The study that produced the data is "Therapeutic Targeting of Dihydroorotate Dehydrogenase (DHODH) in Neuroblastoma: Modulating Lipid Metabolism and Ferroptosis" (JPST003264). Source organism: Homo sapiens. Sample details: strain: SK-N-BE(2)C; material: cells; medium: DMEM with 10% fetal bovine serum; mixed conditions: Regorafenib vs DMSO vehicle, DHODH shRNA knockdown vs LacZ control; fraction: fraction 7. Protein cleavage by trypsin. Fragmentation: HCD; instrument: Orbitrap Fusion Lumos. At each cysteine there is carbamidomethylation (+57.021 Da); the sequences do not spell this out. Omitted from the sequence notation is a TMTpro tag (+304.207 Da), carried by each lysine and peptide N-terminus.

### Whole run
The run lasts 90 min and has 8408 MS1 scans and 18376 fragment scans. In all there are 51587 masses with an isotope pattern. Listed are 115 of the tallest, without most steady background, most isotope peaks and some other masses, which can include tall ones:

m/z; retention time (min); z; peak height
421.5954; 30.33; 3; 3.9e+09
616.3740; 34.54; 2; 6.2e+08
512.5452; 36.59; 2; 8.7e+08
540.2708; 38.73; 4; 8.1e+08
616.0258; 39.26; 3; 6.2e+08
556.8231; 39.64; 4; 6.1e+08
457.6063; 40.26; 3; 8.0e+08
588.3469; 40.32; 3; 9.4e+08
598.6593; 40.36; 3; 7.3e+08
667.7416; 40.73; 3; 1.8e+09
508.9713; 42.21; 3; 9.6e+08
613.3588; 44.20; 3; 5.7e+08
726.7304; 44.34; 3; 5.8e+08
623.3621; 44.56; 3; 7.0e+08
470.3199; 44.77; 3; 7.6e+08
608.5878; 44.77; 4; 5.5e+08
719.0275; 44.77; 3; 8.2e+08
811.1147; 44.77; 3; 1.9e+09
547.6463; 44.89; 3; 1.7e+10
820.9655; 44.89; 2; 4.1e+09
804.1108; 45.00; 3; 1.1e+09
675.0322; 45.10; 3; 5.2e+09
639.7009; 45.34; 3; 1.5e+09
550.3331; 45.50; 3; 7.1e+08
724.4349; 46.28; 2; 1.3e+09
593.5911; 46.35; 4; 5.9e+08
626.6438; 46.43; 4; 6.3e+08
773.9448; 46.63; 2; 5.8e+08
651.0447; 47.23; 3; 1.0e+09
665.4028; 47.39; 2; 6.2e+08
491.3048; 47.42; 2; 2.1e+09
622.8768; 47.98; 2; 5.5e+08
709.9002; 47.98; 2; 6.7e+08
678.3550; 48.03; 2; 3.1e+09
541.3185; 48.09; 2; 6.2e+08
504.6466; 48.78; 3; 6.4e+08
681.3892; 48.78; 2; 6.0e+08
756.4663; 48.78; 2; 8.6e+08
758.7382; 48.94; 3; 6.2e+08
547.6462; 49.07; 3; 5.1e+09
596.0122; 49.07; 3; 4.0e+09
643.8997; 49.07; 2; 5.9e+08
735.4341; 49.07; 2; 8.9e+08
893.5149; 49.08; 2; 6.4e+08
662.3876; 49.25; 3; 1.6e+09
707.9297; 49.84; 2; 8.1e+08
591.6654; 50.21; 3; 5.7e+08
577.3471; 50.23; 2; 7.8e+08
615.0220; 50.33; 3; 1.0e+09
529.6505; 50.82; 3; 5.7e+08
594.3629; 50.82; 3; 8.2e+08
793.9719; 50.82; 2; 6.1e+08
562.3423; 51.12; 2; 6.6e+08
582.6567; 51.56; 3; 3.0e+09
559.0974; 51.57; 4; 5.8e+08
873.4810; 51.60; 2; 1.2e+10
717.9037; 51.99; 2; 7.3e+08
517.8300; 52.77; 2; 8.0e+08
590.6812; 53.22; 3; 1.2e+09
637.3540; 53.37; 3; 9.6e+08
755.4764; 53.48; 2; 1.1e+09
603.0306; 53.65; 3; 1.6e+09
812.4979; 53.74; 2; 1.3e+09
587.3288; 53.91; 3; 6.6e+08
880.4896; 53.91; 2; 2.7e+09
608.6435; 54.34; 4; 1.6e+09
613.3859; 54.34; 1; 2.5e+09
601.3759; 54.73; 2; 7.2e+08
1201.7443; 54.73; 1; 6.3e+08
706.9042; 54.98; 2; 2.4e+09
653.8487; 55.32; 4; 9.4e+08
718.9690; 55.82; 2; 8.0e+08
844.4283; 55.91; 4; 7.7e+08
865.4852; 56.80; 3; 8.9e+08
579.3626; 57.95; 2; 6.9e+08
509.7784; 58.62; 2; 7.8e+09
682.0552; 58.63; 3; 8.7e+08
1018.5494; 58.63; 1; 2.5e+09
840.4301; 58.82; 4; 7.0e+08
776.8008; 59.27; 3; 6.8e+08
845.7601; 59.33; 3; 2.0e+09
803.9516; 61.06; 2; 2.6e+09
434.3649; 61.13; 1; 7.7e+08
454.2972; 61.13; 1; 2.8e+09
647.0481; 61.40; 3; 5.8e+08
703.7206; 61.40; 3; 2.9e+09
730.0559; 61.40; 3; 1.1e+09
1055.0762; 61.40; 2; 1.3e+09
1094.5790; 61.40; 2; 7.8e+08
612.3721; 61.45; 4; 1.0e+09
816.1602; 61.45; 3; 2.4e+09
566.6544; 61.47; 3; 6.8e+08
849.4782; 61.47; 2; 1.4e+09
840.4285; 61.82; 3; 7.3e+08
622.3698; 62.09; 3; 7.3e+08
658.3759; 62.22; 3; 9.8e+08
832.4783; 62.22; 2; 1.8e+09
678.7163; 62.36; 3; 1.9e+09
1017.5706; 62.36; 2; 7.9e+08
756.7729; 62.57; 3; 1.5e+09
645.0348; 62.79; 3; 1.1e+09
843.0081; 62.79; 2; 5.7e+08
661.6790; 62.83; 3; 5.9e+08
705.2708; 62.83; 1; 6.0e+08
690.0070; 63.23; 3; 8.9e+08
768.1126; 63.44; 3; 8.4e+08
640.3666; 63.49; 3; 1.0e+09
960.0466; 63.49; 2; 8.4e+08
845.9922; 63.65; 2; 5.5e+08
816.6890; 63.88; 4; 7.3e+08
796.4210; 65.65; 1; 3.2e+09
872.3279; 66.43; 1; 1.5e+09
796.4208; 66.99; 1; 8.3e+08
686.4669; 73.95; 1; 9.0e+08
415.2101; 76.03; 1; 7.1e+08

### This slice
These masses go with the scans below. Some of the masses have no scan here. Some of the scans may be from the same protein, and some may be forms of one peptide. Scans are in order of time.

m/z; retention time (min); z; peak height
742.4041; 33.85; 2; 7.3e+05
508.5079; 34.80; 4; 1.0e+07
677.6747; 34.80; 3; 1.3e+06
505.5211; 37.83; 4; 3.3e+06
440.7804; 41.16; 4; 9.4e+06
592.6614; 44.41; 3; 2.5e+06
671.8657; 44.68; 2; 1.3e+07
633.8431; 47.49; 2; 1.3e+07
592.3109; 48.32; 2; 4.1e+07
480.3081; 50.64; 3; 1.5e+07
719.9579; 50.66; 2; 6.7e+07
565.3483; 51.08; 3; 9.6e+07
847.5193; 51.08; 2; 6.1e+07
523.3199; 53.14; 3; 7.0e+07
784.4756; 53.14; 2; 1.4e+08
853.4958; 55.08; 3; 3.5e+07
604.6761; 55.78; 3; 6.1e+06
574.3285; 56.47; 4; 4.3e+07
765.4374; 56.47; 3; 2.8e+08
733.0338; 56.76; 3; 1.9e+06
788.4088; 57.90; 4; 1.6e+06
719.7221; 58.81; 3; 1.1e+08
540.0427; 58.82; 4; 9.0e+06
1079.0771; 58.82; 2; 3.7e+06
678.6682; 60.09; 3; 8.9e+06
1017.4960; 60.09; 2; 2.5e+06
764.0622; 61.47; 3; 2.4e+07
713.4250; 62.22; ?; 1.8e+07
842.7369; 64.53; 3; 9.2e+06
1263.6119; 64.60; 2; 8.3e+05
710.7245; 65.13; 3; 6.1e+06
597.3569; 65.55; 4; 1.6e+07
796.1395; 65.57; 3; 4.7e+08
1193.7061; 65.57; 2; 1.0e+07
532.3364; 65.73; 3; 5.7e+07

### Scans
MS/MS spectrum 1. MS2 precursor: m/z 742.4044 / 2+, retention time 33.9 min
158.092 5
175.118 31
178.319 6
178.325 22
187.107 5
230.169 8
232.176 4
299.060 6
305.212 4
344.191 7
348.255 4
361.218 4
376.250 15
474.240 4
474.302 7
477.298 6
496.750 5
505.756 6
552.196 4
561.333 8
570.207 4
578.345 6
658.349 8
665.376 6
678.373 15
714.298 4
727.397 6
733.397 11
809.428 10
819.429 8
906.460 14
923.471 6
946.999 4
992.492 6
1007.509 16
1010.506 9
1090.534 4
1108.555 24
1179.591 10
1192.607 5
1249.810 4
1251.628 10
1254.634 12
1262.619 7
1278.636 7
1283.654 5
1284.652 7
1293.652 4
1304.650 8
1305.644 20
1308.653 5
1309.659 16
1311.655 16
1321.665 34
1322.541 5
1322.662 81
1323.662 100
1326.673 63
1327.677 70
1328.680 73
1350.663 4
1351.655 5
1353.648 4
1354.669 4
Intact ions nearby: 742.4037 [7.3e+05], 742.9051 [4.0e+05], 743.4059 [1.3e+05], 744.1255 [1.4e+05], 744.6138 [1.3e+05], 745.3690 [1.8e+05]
Hits:
1. ATTSGSNSISVR | 0.99
Fragment ions:
158.092,y(1)-NH3+
175.118,y(1)+
305.212,cleaved tag
344.191,y(3)-NH3+
348.255,a(1)+
361.218,y(3)+
376.250,b(1)+
474.302,y(4)+
477.298,b(2)+
561.333,y(5)+
578.345,b(3)+
658.349,y(6)-NH3+
665.376,b(4)+
733.397,parent-H2O++
809.428,b(6)+
819.429,y(8)+
906.460,y(9)+
923.471,b(7)+
992.492,b(8)-H2O+
1007.509,y(10)+
1010.506,b(8)+
1090.534,y(11)-H2O+
1108.555,y(11)+
1192.607,b(10)-H2O+

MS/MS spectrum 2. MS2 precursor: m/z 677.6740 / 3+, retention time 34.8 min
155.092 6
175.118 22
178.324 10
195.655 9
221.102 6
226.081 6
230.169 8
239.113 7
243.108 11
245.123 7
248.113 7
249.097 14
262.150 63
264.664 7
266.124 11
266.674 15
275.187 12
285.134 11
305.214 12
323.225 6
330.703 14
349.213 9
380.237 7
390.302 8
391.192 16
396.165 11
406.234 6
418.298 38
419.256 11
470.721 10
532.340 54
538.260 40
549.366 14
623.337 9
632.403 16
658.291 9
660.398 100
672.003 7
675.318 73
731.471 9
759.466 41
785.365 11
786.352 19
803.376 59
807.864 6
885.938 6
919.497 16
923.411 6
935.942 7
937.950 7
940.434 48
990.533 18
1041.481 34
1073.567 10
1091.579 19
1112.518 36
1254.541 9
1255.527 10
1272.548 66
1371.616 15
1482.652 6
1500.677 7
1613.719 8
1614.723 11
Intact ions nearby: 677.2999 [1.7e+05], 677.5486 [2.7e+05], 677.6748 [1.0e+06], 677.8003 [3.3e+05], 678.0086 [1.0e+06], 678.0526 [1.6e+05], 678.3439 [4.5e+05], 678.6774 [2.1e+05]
Hits:
1. LNQVCATHQHFESR | 0.99
Fragment ions:
175.118,y(1)+
221.102,internal TH-H2O
239.113,internal TH
243.108,internal NQ
245.123,y(2)-NH3+
262.150,y(2)+
266.124,internal HQ
285.134,internal HF
305.214,cleaved tag
390.302,a(1)+
391.192,y(3)+
418.298,b(1)+
470.721,y(7)++
532.340,b(2)+
538.260,y(4)+
632.403,a(3)+
658.291,y(5)-NH3+
660.398,b(3)+
672.003,parent-NH3+++
675.318,y(5)+
731.471,a(4)+
759.466,b(4)+
785.365,y(6)-H2O+
786.352,y(6)-NH3+
803.376,y(6)+
919.497,b(5)+
923.411,y(7)-NH3+
940.434,y(7)+
990.533,b(6)+
1041.481,y(8)+
1073.567,b(7)-H2O+
1091.579,b(7)+
1112.518,y(9)+
1254.541,y(10)-H2O+
1255.527,y(10)-NH3+
1272.548,y(10)+
1371.616,y(11)+
1482.652,y(12)-NH3+
1613.719,y(13)+
1614.723,y(13)+ isotope

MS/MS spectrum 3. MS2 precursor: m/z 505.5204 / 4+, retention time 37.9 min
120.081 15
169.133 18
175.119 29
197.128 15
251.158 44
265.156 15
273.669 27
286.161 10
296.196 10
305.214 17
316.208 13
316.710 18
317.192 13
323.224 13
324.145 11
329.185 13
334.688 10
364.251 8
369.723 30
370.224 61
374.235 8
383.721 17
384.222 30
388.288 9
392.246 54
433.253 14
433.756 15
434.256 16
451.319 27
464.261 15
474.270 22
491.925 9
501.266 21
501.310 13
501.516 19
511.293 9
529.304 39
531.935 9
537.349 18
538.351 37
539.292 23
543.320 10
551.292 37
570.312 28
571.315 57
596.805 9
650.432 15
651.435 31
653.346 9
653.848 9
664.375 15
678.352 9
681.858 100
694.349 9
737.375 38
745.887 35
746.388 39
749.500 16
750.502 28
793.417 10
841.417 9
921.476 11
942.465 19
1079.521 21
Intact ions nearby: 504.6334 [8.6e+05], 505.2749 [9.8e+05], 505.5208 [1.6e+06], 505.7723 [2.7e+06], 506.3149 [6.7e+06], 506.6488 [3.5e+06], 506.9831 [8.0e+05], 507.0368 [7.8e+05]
Hits:
1. SHQGLDRQELSFAAR | 0.99
Fragment ions:
120.081,immonium F
175.119,y(1)+
265.156,b(2)++
305.214,cleaved tag
317.192,y(3)+
329.185,b(3)++
364.251,a(1)+
392.246,b(1)+
464.261,y(4)+
501.266,parent-NH3++++
501.310,a(2)+
501.516,parent-NH3++++ isotope
511.293,b(2)-H2O+
529.304,b(2)+
539.292,y(9)++
551.292,y(5)+
596.805,y(10)++
653.346,y(11)++
653.848,y(11)++ isotope
664.375,y(6)+
678.352,b(9)++
681.858,y(12)++
737.375,y(13)-NH3++
745.887,y(13)++
746.388,y(13)++ isotope
793.417,y(7)+
921.476,y(8)+

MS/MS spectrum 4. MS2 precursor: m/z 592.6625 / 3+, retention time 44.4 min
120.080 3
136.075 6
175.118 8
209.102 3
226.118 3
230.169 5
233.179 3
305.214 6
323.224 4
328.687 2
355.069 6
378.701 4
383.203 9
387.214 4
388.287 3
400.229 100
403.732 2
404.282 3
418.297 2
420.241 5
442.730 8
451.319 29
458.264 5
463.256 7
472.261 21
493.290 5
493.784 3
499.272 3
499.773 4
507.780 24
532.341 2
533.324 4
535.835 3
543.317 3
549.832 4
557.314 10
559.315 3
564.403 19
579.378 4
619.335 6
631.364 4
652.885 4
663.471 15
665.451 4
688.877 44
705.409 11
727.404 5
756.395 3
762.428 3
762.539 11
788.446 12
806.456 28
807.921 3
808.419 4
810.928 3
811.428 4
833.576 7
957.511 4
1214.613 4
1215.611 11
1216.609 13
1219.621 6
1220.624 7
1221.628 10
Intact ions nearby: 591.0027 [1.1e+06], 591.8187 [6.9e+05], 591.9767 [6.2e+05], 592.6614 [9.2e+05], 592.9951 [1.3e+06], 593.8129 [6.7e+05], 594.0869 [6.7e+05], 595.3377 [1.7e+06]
Hits:
1. DRPALQLYDPGAR | 0.99
Fragment ions:
136.075,immonium Y
175.118,y(1)+
226.118,internal PGA
305.214,cleaved tag
328.687,b(3)-NH3++
383.203,y(4)-NH3+
400.229,y(4)+
420.241,b(1)+
493.290,b(6)++
549.832,b(7)++
559.315,b(2)-NH3+
631.364,b(8)++
688.877,b(9)++
727.404,b(4)-NH3+
Probable second peptide in the scan: GTEITHAVVIK [z=3] - y(1)+ 451.319, y(2)+ 564.403, y(3)+ 663.471, b(4)+ 705.409, y(4)+ 762.539, b(5)+ 806.456, y(5)+ 833.576

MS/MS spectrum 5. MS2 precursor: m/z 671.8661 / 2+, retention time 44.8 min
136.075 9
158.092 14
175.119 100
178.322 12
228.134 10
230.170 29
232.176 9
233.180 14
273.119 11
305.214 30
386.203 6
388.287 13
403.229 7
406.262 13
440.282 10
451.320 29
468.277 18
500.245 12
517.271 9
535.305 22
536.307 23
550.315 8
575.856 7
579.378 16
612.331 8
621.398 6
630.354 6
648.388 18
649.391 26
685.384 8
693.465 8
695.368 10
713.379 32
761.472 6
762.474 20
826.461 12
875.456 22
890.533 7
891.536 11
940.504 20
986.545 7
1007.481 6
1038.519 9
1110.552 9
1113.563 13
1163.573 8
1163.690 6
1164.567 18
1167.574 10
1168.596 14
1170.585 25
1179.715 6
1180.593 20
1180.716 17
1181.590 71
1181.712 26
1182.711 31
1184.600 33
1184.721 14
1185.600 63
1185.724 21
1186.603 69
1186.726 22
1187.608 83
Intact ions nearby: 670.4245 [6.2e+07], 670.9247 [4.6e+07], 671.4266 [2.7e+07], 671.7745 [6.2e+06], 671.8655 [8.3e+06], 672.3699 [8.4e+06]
Hits:
1. YSGTLNLDR | 0.99
Fragment ions:
136.075,immonium Y
158.092,y(1)-NH3+
175.119,y(1)+
273.119,y(2)-NH3+
305.214,cleaved tag
386.203,y(3)-NH3+
403.229,y(3)+
440.282,a(1)+
468.277,b(1)+
500.245,y(4)-NH3+
517.271,y(4)+
612.331,b(3)+
630.354,y(5)+
685.384,a(4)+
695.368,b(4)-H2O+
713.379,b(4)+
826.461,b(5)+
875.456,y(8)+
940.504,b(6)+

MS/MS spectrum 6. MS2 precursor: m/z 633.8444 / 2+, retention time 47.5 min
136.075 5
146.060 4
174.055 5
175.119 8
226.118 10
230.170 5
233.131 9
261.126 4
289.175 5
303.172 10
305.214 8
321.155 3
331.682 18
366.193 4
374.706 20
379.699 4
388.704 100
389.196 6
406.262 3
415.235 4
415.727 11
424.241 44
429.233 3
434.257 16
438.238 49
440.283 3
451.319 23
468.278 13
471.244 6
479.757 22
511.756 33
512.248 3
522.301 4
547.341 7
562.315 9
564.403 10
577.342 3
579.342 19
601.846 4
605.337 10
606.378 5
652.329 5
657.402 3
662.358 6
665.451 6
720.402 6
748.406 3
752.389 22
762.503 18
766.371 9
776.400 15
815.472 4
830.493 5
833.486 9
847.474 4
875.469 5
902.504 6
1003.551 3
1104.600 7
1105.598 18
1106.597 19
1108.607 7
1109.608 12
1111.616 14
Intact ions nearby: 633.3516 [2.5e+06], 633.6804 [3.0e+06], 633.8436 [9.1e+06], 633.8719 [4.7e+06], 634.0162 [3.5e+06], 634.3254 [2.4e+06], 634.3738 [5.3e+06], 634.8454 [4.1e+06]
Hits:
1. YHGNVM[Oxidation]LL | 0.95
Fragment ions:
136.075,immonium Y
305.214,cleaved tag
379.699,b(4)-H2O++
388.704,b(4)++
429.233,b(5)-H2O++
438.238,b(5)++
440.283,a(1)+
468.278,b(1)+
511.756,b(6)++
577.342,a(2)+
601.846,parent-CH4SO++
605.337,b(2)+
662.358,b(3)+
748.406,a(4)+
776.400,b(4)+
847.474,a(5)+
875.469,b(5)+

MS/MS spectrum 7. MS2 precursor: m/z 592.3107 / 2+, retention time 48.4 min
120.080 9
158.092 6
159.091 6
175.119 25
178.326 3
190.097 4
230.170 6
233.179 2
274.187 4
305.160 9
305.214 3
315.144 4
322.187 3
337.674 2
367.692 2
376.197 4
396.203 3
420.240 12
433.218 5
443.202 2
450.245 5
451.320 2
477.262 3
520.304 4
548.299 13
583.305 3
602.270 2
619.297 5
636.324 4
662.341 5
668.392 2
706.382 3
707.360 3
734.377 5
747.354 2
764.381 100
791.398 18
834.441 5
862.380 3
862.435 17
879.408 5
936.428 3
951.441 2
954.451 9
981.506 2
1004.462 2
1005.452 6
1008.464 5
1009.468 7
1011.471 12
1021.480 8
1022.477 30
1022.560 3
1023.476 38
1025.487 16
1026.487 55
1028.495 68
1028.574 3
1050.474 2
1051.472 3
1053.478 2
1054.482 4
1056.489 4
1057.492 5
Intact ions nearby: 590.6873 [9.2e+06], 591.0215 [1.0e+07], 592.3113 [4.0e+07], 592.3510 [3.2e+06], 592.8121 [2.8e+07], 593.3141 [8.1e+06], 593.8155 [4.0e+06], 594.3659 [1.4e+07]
Hits:
1. DGAWGAFR | 0.99
Fragment ions:
120.080,immonium F
158.092,y(1)-NH3+
159.091,immonium W
175.119,y(1)+
305.160,y(2)-NH3+
305.214,cleaved tag
315.144,internal GAW
322.187,y(2)+
376.197,y(3)-NH3+
420.240,b(1)+
433.218,y(4)-NH3+
450.245,y(4)+
477.262,b(2)+
520.304,a(3)+
548.299,b(3)+
583.305,parent-H2O++
619.297,y(5)-NH3+
636.324,y(5)+
706.382,a(4)+
707.360,y(6)+
734.377,b(4)+
747.354,y(7)-NH3+
764.381,y(7)+
791.398,b(5)+
834.441,a(6)+
862.435,b(6)+

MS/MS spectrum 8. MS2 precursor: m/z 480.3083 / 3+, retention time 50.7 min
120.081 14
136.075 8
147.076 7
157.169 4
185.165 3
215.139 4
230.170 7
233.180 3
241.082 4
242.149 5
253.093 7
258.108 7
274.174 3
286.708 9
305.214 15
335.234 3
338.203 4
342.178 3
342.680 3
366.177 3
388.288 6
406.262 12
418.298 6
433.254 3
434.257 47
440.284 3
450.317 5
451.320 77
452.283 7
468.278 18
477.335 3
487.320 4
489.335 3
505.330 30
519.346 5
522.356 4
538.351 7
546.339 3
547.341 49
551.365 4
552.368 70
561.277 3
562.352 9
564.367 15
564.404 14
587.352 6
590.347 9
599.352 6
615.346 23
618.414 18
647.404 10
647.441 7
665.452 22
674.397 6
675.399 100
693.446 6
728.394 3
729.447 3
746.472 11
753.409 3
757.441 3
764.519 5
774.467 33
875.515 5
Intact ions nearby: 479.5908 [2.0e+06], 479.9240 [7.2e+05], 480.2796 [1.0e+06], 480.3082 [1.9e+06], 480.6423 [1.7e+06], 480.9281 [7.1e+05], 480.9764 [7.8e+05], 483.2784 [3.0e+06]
Hits:
1. ELQVLTK | 0.99
Fragment ions:
215.139,internal LT
242.149,internal LQ
305.214,cleaved tag
406.262,a(1)+
434.257,b(1)+
451.320,y(1)+
519.346,a(2)+
547.341,b(2)+
552.368,y(2)+
647.404,a(3)+
647.441,y(3)-H2O+
665.452,y(3)+
675.399,b(3)+
746.472,a(4)+
757.441,b(4)-NH3+
764.519,y(4)+
774.467,b(4)+

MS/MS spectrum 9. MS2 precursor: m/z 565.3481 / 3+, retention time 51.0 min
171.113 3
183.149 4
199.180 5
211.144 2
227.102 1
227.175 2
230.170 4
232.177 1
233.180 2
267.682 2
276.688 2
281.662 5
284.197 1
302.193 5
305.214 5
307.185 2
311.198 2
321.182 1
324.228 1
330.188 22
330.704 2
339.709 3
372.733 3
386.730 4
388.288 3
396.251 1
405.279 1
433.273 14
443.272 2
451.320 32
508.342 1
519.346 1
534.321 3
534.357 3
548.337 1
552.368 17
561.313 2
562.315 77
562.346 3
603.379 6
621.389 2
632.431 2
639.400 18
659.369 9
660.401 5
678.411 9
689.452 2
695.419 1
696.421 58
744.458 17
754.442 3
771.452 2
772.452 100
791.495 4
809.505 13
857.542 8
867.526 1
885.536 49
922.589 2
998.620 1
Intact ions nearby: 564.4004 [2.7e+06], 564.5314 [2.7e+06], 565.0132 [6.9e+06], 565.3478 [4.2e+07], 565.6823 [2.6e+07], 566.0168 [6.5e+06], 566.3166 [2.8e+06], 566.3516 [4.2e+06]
Hits:
1. QEPLLIGSTK | 0.99
Fragment ions:
171.113,internal IG
183.149,internal PL-CO
199.180,internal LL-CO
211.144,internal PL
227.102,internal EP
227.175,internal LL
267.682,y(2)-H2O++
276.688,y(2)++
284.197,internal LIG
305.214,cleaved tag
311.198,y(3)-H2O++
324.228,internal PLL
339.709,y(4)-H2O++
396.251,y(5)-H2O++
405.279,a(1)+
433.273,b(1)+
451.320,y(1)+
534.321,a(2)+
534.357,y(2)-H2O+
552.368,y(2)+
562.315,b(2)+
621.389,y(3)-H2O+
639.400,y(3)+
659.369,b(3)+
678.411,y(4)-H2O+
696.421,y(4)+
744.458,a(4)+
754.442,b(4)-H2O+
772.452,b(4)+
791.495,y(5)-H2O+
809.505,y(5)+
857.542,a(5)+
867.526,b(5)-H2O+
885.536,b(5)+
922.589,y(6)+
998.620,b(6)+

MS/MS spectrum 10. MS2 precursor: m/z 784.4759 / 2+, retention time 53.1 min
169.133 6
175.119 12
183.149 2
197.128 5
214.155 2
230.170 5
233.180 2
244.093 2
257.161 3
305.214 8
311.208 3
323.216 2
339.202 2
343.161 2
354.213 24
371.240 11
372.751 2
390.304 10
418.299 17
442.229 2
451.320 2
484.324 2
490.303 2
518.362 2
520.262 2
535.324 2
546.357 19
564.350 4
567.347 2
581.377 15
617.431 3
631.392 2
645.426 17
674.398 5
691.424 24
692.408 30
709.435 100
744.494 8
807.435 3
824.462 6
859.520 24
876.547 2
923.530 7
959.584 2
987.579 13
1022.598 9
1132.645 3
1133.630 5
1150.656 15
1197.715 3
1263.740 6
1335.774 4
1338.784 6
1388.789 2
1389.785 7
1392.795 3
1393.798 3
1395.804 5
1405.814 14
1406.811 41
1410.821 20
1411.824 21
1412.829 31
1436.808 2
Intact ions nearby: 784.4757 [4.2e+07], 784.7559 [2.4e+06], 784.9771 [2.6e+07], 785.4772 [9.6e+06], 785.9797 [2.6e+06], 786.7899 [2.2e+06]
Hits:
1. LQVVDQPLPVR | 0.99
Fragment ions:
169.133,internal PV-CO
175.119,y(1)+
197.128,internal PV
244.093,internal DQ
257.161,y(2)-NH3+
305.214,cleaved tag
339.202,internal QPL
343.161,internal VDQ
354.213,y(3)-NH3+
371.240,y(3)+
390.304,a(1)+
418.299,b(1)+
442.229,internal QVVD
484.324,y(4)+
518.362,a(2)+
546.357,b(2)+
564.350,y(5)-NH3+
581.377,y(5)+
617.431,a(3)+
645.426,b(3)+
692.408,y(6)-NH3+
709.435,y(6)+
744.494,b(4)+
807.435,y(7)-NH3+
824.462,y(7)+
859.520,b(5)+
923.530,y(8)+
959.584,a(6)+
987.579,b(6)+
1022.598,y(9)+
1132.645,y(10)-H2O+
1133.630,y(10)-NH3+
1150.656,y(10)+
1197.715,b(8)+

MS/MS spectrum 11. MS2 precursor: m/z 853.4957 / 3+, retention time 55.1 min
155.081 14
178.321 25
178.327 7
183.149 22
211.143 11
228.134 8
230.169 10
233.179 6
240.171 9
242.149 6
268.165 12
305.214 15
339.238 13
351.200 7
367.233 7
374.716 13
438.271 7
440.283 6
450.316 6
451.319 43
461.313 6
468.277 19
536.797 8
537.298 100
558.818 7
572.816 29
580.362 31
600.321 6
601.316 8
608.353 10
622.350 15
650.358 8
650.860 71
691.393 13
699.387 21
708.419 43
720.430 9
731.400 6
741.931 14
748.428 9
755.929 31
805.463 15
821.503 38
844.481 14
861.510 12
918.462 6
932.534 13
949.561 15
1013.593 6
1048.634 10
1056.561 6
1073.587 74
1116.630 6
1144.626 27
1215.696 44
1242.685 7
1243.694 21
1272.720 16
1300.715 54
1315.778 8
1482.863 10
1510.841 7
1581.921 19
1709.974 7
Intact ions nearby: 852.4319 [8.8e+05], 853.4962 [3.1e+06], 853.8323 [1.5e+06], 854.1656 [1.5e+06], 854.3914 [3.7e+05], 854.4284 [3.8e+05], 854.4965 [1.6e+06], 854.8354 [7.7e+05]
Hits:
1. RSAELPDAVGPIVQLQEK | 0.99
Fragment ions:
155.081,internal GP
183.149,internal LP-CO
211.143,internal LP
228.134,internal VQ
242.149,internal QL
268.165,internal GPI
305.214,cleaved tag
367.233,internal VGPI
374.716,b(4)++
438.271,internal PIVQ
451.319,y(1)+
461.313,b(1)+
537.298,b(7)++
572.816,b(8)++
580.362,y(2)+
622.350,b(9)++
650.860,b(10)++
691.393,y(3)-NH3+
699.387,b(11)++
708.419,y(3)+
720.430,a(4)+
731.400,b(4)-NH3+
748.428,b(4)+
755.929,b(12)++
805.463,b(13)++
821.503,y(4)+
844.481,b(5)-NH3+
861.510,b(5)+
932.534,y(5)-NH3+
949.561,y(5)+
1048.634,y(6)+
1056.561,b(7)-NH3+
1073.587,b(7)+
1116.630,a(8)+
1144.626,b(8)+
1215.696,a(9)+
1243.694,b(9)+
1272.720,a(10)+
1300.715,b(10)+
1315.778,y(9)+
1482.863,a(12)+
1510.841,b(12)+

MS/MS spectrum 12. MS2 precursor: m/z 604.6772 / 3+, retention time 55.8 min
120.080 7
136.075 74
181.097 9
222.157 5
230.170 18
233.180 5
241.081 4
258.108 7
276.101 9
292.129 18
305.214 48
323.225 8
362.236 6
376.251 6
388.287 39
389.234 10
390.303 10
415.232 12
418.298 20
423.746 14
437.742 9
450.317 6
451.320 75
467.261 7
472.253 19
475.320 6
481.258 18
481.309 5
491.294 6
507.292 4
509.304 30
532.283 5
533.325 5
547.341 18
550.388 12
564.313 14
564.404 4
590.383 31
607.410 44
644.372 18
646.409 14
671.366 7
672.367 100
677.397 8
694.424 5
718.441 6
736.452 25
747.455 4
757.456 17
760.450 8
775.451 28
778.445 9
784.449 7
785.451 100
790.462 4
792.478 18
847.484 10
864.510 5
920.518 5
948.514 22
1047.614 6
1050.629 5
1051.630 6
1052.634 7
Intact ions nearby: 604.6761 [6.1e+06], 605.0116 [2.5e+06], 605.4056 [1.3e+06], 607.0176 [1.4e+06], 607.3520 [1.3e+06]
Hits:
1. GFYIYQEGVK | 0.99
Fragment ions:
120.080,immonium F
136.075,immonium Y
258.108,internal QE
292.129,internal YQ
305.214,cleaved tag
362.236,b(1)+
451.320,y(1)+
481.309,a(2)+
491.294,b(2)-H2O+
509.304,b(2)+
550.388,y(2)+
590.383,y(3)-NH3+
607.410,y(3)+
644.372,a(3)+
672.367,b(3)+
718.441,y(4)-H2O+
736.452,y(4)+
757.456,a(4)+
785.451,b(4)+
847.484,y(5)-NH3+
864.510,y(5)+
920.518,a(5)+
948.514,b(5)+

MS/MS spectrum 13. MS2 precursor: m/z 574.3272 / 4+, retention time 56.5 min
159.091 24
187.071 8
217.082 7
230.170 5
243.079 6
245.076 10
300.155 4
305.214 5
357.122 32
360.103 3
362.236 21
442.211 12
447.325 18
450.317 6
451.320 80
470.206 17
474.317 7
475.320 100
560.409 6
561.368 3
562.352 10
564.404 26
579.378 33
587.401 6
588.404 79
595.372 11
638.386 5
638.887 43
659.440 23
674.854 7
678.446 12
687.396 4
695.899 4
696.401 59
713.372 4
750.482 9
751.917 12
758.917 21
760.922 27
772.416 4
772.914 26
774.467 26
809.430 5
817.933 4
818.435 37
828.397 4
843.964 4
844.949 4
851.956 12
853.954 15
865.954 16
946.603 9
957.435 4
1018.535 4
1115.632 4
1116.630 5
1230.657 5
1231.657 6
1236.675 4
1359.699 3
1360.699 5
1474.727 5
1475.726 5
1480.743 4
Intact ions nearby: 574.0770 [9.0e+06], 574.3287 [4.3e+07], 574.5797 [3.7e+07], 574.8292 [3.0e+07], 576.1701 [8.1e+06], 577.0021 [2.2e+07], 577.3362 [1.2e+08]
Hits:
1. GILADEDSSRPVWLK | 0.99
Fragment ions:
159.091,immonium W
187.071,internal AD
217.082,internal DE-CO
245.076,internal DE
300.155,internal LAD
305.214,cleaved tag
360.103,internal DED
362.236,b(1)+
447.325,a(2)+
451.320,y(1)+
475.320,b(2)+
560.409,a(3)+
564.404,y(2)+
588.404,b(3)+
595.372,y(7)++
638.887,y(8)++
659.440,b(4)+
674.854,b(10)++
687.396,y(9)-H2O++
696.401,y(9)++
750.482,y(3)+
751.917,y(10)-H2O++
760.922,y(10)++
772.914,b(12)++
774.467,b(5)+
809.430,y(11)-H2O++
818.435,y(11)++
844.949,y(12)-H2O++
853.954,y(12)++
865.954,b(13)++
946.603,y(5)+
1018.535,b(7)+

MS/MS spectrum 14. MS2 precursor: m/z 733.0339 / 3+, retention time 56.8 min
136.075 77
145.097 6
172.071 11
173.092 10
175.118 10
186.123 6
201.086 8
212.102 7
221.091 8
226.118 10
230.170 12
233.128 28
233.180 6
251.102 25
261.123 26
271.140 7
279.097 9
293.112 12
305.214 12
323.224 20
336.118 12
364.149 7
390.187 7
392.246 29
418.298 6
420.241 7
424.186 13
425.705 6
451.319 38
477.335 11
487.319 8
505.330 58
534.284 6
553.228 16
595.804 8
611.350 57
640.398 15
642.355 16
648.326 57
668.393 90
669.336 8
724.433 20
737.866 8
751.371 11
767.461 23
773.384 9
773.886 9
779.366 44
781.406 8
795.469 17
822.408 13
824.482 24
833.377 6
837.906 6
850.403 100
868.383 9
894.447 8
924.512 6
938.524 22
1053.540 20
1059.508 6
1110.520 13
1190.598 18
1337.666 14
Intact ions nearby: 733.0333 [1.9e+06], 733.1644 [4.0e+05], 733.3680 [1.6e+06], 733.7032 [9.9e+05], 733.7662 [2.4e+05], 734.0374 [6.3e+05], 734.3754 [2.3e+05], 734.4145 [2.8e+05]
Hits:
1. DNNMAPYYEALCK | 0.99
Fragment ions:
136.075,immonium Y
305.214,cleaved tag
364.149,internal YEA
392.246,a(1)+
420.241,b(1)+
424.186,internal PYY
451.319,y(1)+
534.284,b(2)+
553.228,internal PYYE
611.350,y(2)+
648.326,b(3)+
724.433,y(3)+
751.371,a(4)+
779.366,b(4)+
795.469,y(4)+
822.408,a(5)+
833.377,b(5)-NH3+
850.403,b(5)+
924.512,y(5)+
1110.520,b(7)+

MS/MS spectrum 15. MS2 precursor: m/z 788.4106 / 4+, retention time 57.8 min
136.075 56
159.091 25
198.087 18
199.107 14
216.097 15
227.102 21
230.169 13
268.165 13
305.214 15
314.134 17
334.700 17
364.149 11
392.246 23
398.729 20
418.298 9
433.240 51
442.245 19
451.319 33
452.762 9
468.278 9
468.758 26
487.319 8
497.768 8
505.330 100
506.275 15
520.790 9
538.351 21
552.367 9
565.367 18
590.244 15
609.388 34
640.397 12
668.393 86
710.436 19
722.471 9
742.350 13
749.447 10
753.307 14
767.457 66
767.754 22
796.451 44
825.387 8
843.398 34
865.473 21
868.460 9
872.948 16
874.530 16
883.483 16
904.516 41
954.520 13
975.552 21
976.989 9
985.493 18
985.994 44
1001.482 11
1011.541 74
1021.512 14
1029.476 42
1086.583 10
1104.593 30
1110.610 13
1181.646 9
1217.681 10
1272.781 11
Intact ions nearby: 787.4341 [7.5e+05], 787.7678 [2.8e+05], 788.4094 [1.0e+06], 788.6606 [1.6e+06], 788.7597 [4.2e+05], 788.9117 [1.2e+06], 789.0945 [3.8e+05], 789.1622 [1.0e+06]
Hits:
1. SLYQSAGVAPESFEYIEAHGTGTK | 0.99
Fragment ions:
136.075,immonium Y
198.087,internal QS-H2O
199.107,internal PE-CO
216.097,internal QS
227.102,internal PE
268.165,internal VAP
305.214,cleaved tag
314.134,internal PES
364.149,internal ESF
392.246,b(1)+
451.319,y(1)+
452.762,y(6)++
487.319,b(2)-H2O+
505.330,b(2)+
552.367,y(2)+
590.244,internal PESFE
609.388,y(3)+
640.397,a(3)+
668.393,b(3)+
710.436,y(4)+
749.447,y(5)-H2O+
753.307,internal PESFEY
767.457,y(5)+
796.451,b(4)+
865.473,b(5)-H2O+
883.483,b(5)+
904.516,y(6)+
954.520,b(6)+
975.552,y(7)+
976.989,y(15)-NH3++
985.493,y(15)++
1011.541,b(7)+
1086.583,y(8)-H2O+
1104.593,y(8)+
1110.610,b(8)+
1181.646,b(9)+
1217.681,y(9)+

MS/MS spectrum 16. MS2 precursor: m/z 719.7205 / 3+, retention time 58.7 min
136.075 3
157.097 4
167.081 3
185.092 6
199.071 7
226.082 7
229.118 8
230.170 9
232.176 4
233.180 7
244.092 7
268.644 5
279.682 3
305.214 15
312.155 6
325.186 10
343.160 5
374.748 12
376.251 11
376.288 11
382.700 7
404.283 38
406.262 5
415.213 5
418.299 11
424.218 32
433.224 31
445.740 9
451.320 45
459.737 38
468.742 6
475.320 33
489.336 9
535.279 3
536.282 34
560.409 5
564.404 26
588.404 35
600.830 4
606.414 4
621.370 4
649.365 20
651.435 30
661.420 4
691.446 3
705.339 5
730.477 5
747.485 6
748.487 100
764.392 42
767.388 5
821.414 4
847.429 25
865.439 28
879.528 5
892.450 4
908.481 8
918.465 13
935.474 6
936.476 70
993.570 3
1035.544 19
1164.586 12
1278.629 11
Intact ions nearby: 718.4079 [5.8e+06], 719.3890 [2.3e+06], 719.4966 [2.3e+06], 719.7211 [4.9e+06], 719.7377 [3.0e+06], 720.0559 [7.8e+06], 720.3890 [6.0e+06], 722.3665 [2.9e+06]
Hits:
1. ACLDTAVENMPSLK | 0.99
Fragment ions:
157.097,internal PS-CO
167.081,internal PS-H2O
185.092,internal PS
226.082,internal EN-H2O
229.118,internal LD
244.092,internal EN
305.214,cleaved tag
343.160,internal VEN
374.748,y(4)++
376.251,b(1)+
451.320,y(1)+
536.282,b(2)+
564.404,y(2)+
621.370,a(3)+
649.365,b(3)+
651.435,y(3)+
730.477,y(4)-H2O+
748.487,y(4)+
764.392,b(4)+
847.429,b(5)-H2O+
865.439,b(5)+
879.528,y(5)+
908.481,a(6)+
918.465,b(6)-H2O+
936.476,b(6)+
993.570,y(6)+
1035.544,b(7)+
1164.586,b(8)+
1278.629,b(9)+

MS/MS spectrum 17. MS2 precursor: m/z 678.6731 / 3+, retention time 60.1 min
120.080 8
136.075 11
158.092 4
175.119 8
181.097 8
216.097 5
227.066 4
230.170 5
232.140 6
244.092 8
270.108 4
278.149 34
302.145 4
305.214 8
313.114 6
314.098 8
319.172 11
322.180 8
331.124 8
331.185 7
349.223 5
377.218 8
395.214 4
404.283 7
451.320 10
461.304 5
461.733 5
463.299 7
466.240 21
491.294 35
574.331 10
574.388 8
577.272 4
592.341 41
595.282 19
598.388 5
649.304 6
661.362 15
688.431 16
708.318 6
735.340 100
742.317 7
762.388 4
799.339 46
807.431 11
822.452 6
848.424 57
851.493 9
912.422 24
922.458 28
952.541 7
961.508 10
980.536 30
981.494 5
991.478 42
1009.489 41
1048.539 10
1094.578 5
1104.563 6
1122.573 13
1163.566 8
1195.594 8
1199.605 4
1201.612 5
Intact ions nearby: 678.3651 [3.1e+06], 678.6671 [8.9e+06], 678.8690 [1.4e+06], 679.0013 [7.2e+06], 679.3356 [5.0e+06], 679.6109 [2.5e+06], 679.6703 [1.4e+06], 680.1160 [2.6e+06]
Hits:
1. WTSQDSLLGM[Oxidation]EFSGR | 0.90
Fragment ions:
120.080,immonium F
158.092,y(1)-NH3+
175.119,y(1)+
216.097,internal SQ
232.140,y(2)+
244.092,internal QD
302.145,y(3)-NH3+
305.214,cleaved tag
313.114,internal SQD-H2O
319.172,y(3)+
331.124,internal SQD
463.299,a(1)+
466.240,y(4)+
491.294,b(1)+
574.331,b(2)-H2O+
577.272,y(5)-H2O+
592.341,b(2)+
595.282,y(5)+
661.362,b(3)-H2O+
735.340,y(7)-CH4SO+
742.317,y(6)+
799.339,y(7)+
807.431,b(4)+
848.424,y(8)-CH4SO+
912.422,y(8)+
922.458,b(5)+
961.508,y(9)-CH4SO+
981.494,a(6)+
991.478,b(6)-H2O+
1009.489,b(6)+
1048.539,y(10)-CH4SO+
1094.578,a(7)+
1104.563,b(7)-H2O+
1122.573,b(7)+
1163.566,y(11)-CH4SO+

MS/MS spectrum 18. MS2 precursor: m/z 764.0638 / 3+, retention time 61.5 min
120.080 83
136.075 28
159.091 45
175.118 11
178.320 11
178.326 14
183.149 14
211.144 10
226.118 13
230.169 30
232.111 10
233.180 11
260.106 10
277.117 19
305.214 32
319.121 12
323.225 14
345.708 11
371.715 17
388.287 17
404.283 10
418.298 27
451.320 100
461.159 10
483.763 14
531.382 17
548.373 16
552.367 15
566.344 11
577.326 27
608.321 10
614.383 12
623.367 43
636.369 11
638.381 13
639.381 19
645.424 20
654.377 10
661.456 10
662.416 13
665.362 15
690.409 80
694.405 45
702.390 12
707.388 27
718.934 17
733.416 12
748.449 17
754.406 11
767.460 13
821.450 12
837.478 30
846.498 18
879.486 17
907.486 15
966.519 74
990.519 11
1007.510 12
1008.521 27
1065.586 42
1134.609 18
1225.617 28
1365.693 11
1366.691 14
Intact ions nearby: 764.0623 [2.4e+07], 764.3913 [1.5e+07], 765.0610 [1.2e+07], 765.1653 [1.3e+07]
Hits:
1. GTGGIFEVCWNAAGDK | 0.99
Fragment ions:
120.080,immonium F
159.091,immonium W
232.111,internal VC-CO
260.106,internal VC
277.117,internal FE
305.214,cleaved tag
451.320,y(1)+
461.159,internal CWN
566.344,y(2)+
577.326,b(4)+
623.367,y(3)+
662.416,a(5)+
690.409,b(5)+
694.405,y(4)+
837.478,b(6)+
879.486,y(6)+
966.519,b(7)+
1065.586,b(8)+
1225.617,b(9)+

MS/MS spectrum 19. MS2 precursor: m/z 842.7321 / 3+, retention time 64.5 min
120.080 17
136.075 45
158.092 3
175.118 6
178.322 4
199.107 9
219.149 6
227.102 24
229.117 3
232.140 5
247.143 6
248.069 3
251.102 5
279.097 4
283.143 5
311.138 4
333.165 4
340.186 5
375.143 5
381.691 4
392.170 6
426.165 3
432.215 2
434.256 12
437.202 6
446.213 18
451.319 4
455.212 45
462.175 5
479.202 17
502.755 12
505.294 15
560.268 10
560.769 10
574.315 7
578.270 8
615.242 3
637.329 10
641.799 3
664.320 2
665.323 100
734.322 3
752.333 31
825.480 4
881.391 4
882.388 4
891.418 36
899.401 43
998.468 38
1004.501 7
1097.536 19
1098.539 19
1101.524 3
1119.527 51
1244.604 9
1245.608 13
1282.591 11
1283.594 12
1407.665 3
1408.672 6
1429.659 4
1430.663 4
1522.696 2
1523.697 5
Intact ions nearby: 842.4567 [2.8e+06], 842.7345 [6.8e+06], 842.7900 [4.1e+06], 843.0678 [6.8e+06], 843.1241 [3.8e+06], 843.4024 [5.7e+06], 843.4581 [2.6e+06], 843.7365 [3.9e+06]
Hits:
1. EACPELDYFVVFSSVSCGR | 0.99
Fragment ions:
120.080,immonium F
136.075,immonium Y
158.092,y(1)-NH3+
175.118,y(1)+
199.107,internal PE-CO
219.149,internal FV-CO
227.102,internal PE
229.117,internal LD
232.140,y(2)+
247.143,internal FV
248.069,internal SC
251.102,internal DY-CO
279.097,internal DY
283.143,internal YF-CO
311.138,internal YF
340.186,internal PEL
375.143,y(3)-NH3+
392.170,y(3)+
426.165,internal DYF
434.256,b(1)+
455.212,internal PELD
462.175,y(4)-NH3+
479.202,y(4)+
505.294,b(2)+
578.270,y(5)+
637.329,a(3)+
665.323,b(3)+
734.322,y(7)-H2O+
752.333,y(7)+
881.391,y(8)-H2O+
882.388,y(8)-H2O+ isotope
891.418,b(5)+
899.401,y(8)+
998.468,y(9)+
1004.501,b(6)+
1097.536,y(10)+
1098.539,y(10)+ isotope
1101.524,b(7)-H2O+
1119.527,b(7)+
1244.604,y(11)+
1245.608,y(11)+ isotope
1282.591,b(8)+
1283.594,b(8)+ isotope
1407.665,y(12)+
1429.659,b(9)+
1430.663,b(9)+ isotope
1522.696,y(13)+

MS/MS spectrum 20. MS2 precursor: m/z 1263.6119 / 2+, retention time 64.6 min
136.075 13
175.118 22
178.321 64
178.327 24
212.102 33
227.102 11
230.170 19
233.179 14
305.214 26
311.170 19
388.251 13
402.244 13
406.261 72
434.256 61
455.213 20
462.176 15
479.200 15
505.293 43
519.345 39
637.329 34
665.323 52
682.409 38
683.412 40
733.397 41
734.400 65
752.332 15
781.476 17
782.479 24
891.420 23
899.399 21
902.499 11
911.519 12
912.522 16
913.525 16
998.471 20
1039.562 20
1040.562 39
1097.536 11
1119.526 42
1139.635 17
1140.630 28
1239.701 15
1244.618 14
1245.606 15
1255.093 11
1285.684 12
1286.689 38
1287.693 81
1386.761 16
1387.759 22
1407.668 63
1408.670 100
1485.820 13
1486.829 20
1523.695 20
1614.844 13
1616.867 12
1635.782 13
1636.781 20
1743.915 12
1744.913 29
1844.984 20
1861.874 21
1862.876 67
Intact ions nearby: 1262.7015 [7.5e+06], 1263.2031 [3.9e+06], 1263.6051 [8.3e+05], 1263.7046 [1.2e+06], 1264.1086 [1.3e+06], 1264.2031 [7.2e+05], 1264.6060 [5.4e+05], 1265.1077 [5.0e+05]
The same neutral mass as scan 19, at another charge and at about the same time. Recurring here: scan 19's y(1)+, y(4)+, y(7)+, y(8)+, y(9)+, y(10)+, y(11)+ and y(12)+.
Hits:
1. EACPELDYFVVFSSVSCGR | 0.90
Fragment ions:
136.075,immonium Y
175.118,y(1)+
305.214,cleaved tag
406.261,a(1)+
434.256,b(1)+
455.213,internal PELD
462.176,y(4)-NH3+
479.200,y(4)+
505.293,b(2)+
637.329,a(3)+
665.323,b(3)+
752.332,y(7)+
891.420,b(5)+
899.399,y(8)+
998.471,y(9)+
1097.536,y(10)+
1119.526,b(7)+
1244.618,y(11)+
1255.093,parent-NH3++
1407.668,y(12)+
1408.670,y(12)+ isotope
1635.782,y(14)+
1636.781,y(14)+ isotope
1861.874,b(13)+

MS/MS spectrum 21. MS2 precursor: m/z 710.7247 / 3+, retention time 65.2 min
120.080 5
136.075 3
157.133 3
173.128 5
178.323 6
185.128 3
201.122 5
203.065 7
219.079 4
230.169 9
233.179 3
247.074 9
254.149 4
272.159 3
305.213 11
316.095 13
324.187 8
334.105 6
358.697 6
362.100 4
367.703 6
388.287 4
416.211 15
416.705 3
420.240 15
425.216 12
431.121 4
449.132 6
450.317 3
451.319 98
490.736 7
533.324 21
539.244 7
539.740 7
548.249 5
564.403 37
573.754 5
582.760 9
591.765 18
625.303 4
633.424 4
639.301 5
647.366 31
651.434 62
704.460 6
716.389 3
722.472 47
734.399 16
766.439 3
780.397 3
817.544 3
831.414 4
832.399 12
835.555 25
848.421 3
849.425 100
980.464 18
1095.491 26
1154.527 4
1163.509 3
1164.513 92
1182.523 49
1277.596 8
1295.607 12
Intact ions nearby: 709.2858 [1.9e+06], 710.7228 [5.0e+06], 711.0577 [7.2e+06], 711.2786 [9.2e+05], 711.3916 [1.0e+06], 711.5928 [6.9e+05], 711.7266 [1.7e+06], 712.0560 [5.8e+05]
Hits:
1. DLNSDMDSILASLK | 0.99
Fragment ions:
157.133,internal LA-CO
173.128,internal SI-CO
185.128,internal LA
201.122,internal SI
203.065,internal SD
219.079,internal DM-CO
247.074,internal DM
254.149,internal LAS-H2O
272.159,internal LAS
305.213,cleaved tag
316.095,internal SDM-H2O
334.105,internal SDM
362.100,internal DMD
420.240,b(1)+
449.132,internal SDMD
451.319,y(1)+
533.324,b(2)+
564.403,y(2)+
633.424,y(3)-H2O+
647.366,b(3)+
651.434,y(3)+
704.460,y(4)-H2O+
716.389,b(4)-H2O+
722.472,y(4)+
734.399,b(4)+
817.544,y(5)-H2O+
831.414,b(5)-H2O+
832.399,b(5)-NH3+
835.555,y(5)+
849.425,b(5)+
980.464,b(6)+
1095.491,b(7)+
1154.527,a(8)+
1164.513,b(8)-H2O+
1182.523,b(8)+
1277.596,b(9)-H2O+
1295.607,b(9)+

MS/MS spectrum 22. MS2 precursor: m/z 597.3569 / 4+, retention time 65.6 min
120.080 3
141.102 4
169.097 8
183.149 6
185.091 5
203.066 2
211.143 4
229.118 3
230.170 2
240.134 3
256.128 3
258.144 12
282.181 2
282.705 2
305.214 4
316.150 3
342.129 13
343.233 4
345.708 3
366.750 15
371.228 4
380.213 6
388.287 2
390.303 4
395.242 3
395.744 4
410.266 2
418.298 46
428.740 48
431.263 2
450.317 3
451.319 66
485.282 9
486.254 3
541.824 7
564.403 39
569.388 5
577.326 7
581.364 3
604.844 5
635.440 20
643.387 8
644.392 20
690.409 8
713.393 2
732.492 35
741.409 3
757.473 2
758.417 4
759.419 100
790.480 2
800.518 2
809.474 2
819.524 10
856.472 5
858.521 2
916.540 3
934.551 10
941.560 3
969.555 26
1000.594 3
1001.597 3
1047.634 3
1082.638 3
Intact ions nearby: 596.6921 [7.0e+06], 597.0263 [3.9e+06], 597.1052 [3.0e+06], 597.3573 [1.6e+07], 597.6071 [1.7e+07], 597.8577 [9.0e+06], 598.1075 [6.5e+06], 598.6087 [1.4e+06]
Hits:
1. LPEDPLLSGLLDSPALK | 0.99
Fragment ions:
141.102,internal PA-CO
169.097,internal PA
183.149,internal PL-CO
185.091,internal SP
203.066,internal DS
211.143,internal PL
229.118,internal LD
240.134,internal LSG-H2O
256.128,internal SPA
258.144,internal LSG
282.181,internal PAL
282.705,y(2)++
305.214,cleaved tag
316.150,internal LDS
342.129,internal PED
366.750,y(4)++
371.228,internal LLSG
390.303,a(1)+
410.266,y(5)++
418.298,b(1)+
451.319,y(1)+
564.403,y(2)+
581.364,internal PLLSGL
635.440,y(3)+
644.392,b(3)+
732.492,y(4)+
741.409,b(4)-H2O+
759.419,b(4)+
819.524,y(5)+
856.472,b(5)+
916.540,y(6)-H2O+
934.551,y(6)+
941.560,a(6)+
969.555,b(6)+
1047.634,y(7)+
1082.638,b(7)+

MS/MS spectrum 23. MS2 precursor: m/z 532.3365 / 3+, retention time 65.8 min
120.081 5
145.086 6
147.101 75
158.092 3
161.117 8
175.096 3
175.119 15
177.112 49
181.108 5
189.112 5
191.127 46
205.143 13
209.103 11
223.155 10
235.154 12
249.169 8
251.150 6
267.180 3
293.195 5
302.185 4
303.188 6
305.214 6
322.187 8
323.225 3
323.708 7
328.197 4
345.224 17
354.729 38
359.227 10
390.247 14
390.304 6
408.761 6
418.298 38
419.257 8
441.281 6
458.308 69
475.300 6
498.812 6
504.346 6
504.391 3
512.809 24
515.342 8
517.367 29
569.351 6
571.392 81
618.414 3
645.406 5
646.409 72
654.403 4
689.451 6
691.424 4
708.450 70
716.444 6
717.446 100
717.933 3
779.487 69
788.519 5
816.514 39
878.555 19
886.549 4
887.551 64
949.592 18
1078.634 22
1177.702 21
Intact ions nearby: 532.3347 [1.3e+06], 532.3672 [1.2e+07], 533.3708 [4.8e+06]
Hits:
1. LVEAVAHILGIR | 0.99
Fragment ions:
158.092,y(1)-NH3+
175.119,y(1)+
181.108,internal AH-CO
209.103,internal AH
223.155,internal HI-CO
251.150,internal HI
305.214,cleaved tag
322.187,internal AHI
328.197,y(3)-NH3+
345.224,y(3)+
354.729,y(6)++
390.247,y(7)++
390.304,a(1)+
418.298,b(1)+
441.281,y(4)-NH3+
458.308,y(4)+
475.300,y(9)++
512.809,b(7)++
517.367,b(2)+
569.351,b(8)++
571.392,y(5)+
618.414,a(3)+
646.409,b(3)+
654.403,b(10)++
689.451,a(4)+
691.424,y(6)-NH3+
708.450,y(6)+
717.446,b(4)+
779.487,y(7)+
788.519,a(5)+
816.514,b(5)+
878.555,y(8)+
887.551,b(6)+
949.592,y(9)+
1078.634,y(10)+
1177.702,y(11)+

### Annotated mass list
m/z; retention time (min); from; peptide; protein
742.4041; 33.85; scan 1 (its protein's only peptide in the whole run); ATTSGSNSISVR; ANKLE2 (rests on one peptide)
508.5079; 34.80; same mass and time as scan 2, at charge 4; LNQVCATHQHFESR; MYO1B
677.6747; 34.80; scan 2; LNQVCATHQHFESR; MYO1B
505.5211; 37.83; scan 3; SHQGLDRQELSFAAR; FASN
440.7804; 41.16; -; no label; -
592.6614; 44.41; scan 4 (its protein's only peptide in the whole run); DRPALQLYDPGAR; UPF3A (rests on one peptide)
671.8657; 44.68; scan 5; YSGTLNLDR; FASN
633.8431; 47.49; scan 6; YHGNVM[Oxidation]LL; FASN
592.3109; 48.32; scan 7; DGAWGAFR; FASN
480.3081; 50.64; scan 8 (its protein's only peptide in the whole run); ELQVLTK; PM20D2 (rests on one peptide)
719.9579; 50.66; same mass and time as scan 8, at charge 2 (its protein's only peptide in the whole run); ELQVLTK; PM20D2 (rests on one peptide)
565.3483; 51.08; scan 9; QEPLLIGSTK; FASN
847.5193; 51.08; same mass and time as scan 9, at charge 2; QEPLLIGSTK; FASN
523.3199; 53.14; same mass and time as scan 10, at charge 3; LQVVDQPLPVR; FASN
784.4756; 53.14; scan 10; LQVVDQPLPVR; FASN
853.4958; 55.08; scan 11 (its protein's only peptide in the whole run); RSAELPDAVGPIVQLQEK; QKI (rests on one peptide)
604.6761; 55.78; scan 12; GFYIYQEGVK; HADHA
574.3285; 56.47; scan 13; GILADEDSSRPVWLK; FASN
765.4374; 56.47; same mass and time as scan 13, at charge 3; GILADEDSSRPVWLK; FASN
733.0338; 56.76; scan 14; DNNMAPYYEALCK; PSMD6
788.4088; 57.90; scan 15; SLYQSAGVAPESFEYIEAHGTGTK; FASN
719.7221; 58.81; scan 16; ACLDTAVENMPSLK; FASN
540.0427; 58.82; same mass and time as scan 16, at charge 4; ACLDTAVENMPSLK; FASN
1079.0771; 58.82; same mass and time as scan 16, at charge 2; ACLDTAVENMPSLK; FASN
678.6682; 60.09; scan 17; WTSQDSLLGM[Oxidation]EFSGR; FASN
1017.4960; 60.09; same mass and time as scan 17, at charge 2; WTSQDSLLGM[Oxidation]EFSGR; FASN
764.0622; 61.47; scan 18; GTGGIFEVCWNAAGDK; TBL1XR1
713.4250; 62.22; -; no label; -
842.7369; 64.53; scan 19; EACPELDYFVVFSSVSCGR; FASN
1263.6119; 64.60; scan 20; EACPELDYFVVFSSVSCGR; FASN
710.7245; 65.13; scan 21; DLNSDMDSILASLK; HADHA
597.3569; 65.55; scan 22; LPEDPLLSGLLDSPALK; FASN
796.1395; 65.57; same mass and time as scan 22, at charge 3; LPEDPLLSGLLDSPALK; FASN
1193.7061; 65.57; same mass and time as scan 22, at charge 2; LPEDPLLSGLLDSPALK; FASN
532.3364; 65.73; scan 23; LVEAVAHILGIR; FASN

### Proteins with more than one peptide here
- Scans 3, 5, 6, 7, 9, 10, 13, 15, 16, 17, 19, 20, 22 and 23: 13 peptides of Fatty acid synthase (FASN, P49327). These scans cover residues 275-298, 317-326, 374-384, 1209-1239, 1430-1444, 1508-1515, 1592-1606, 1996-2004, 2008-2026, 2127-2138, 2407-2421 and 2439-2446 of its 2511 residues.
- Scans 12 and 21: 2 peptides of Trifunctional enzyme subunit alpha, mitochondrial (HADHA, P40939). These scans cover residues 635-644 and 647-660 of its 763 residues.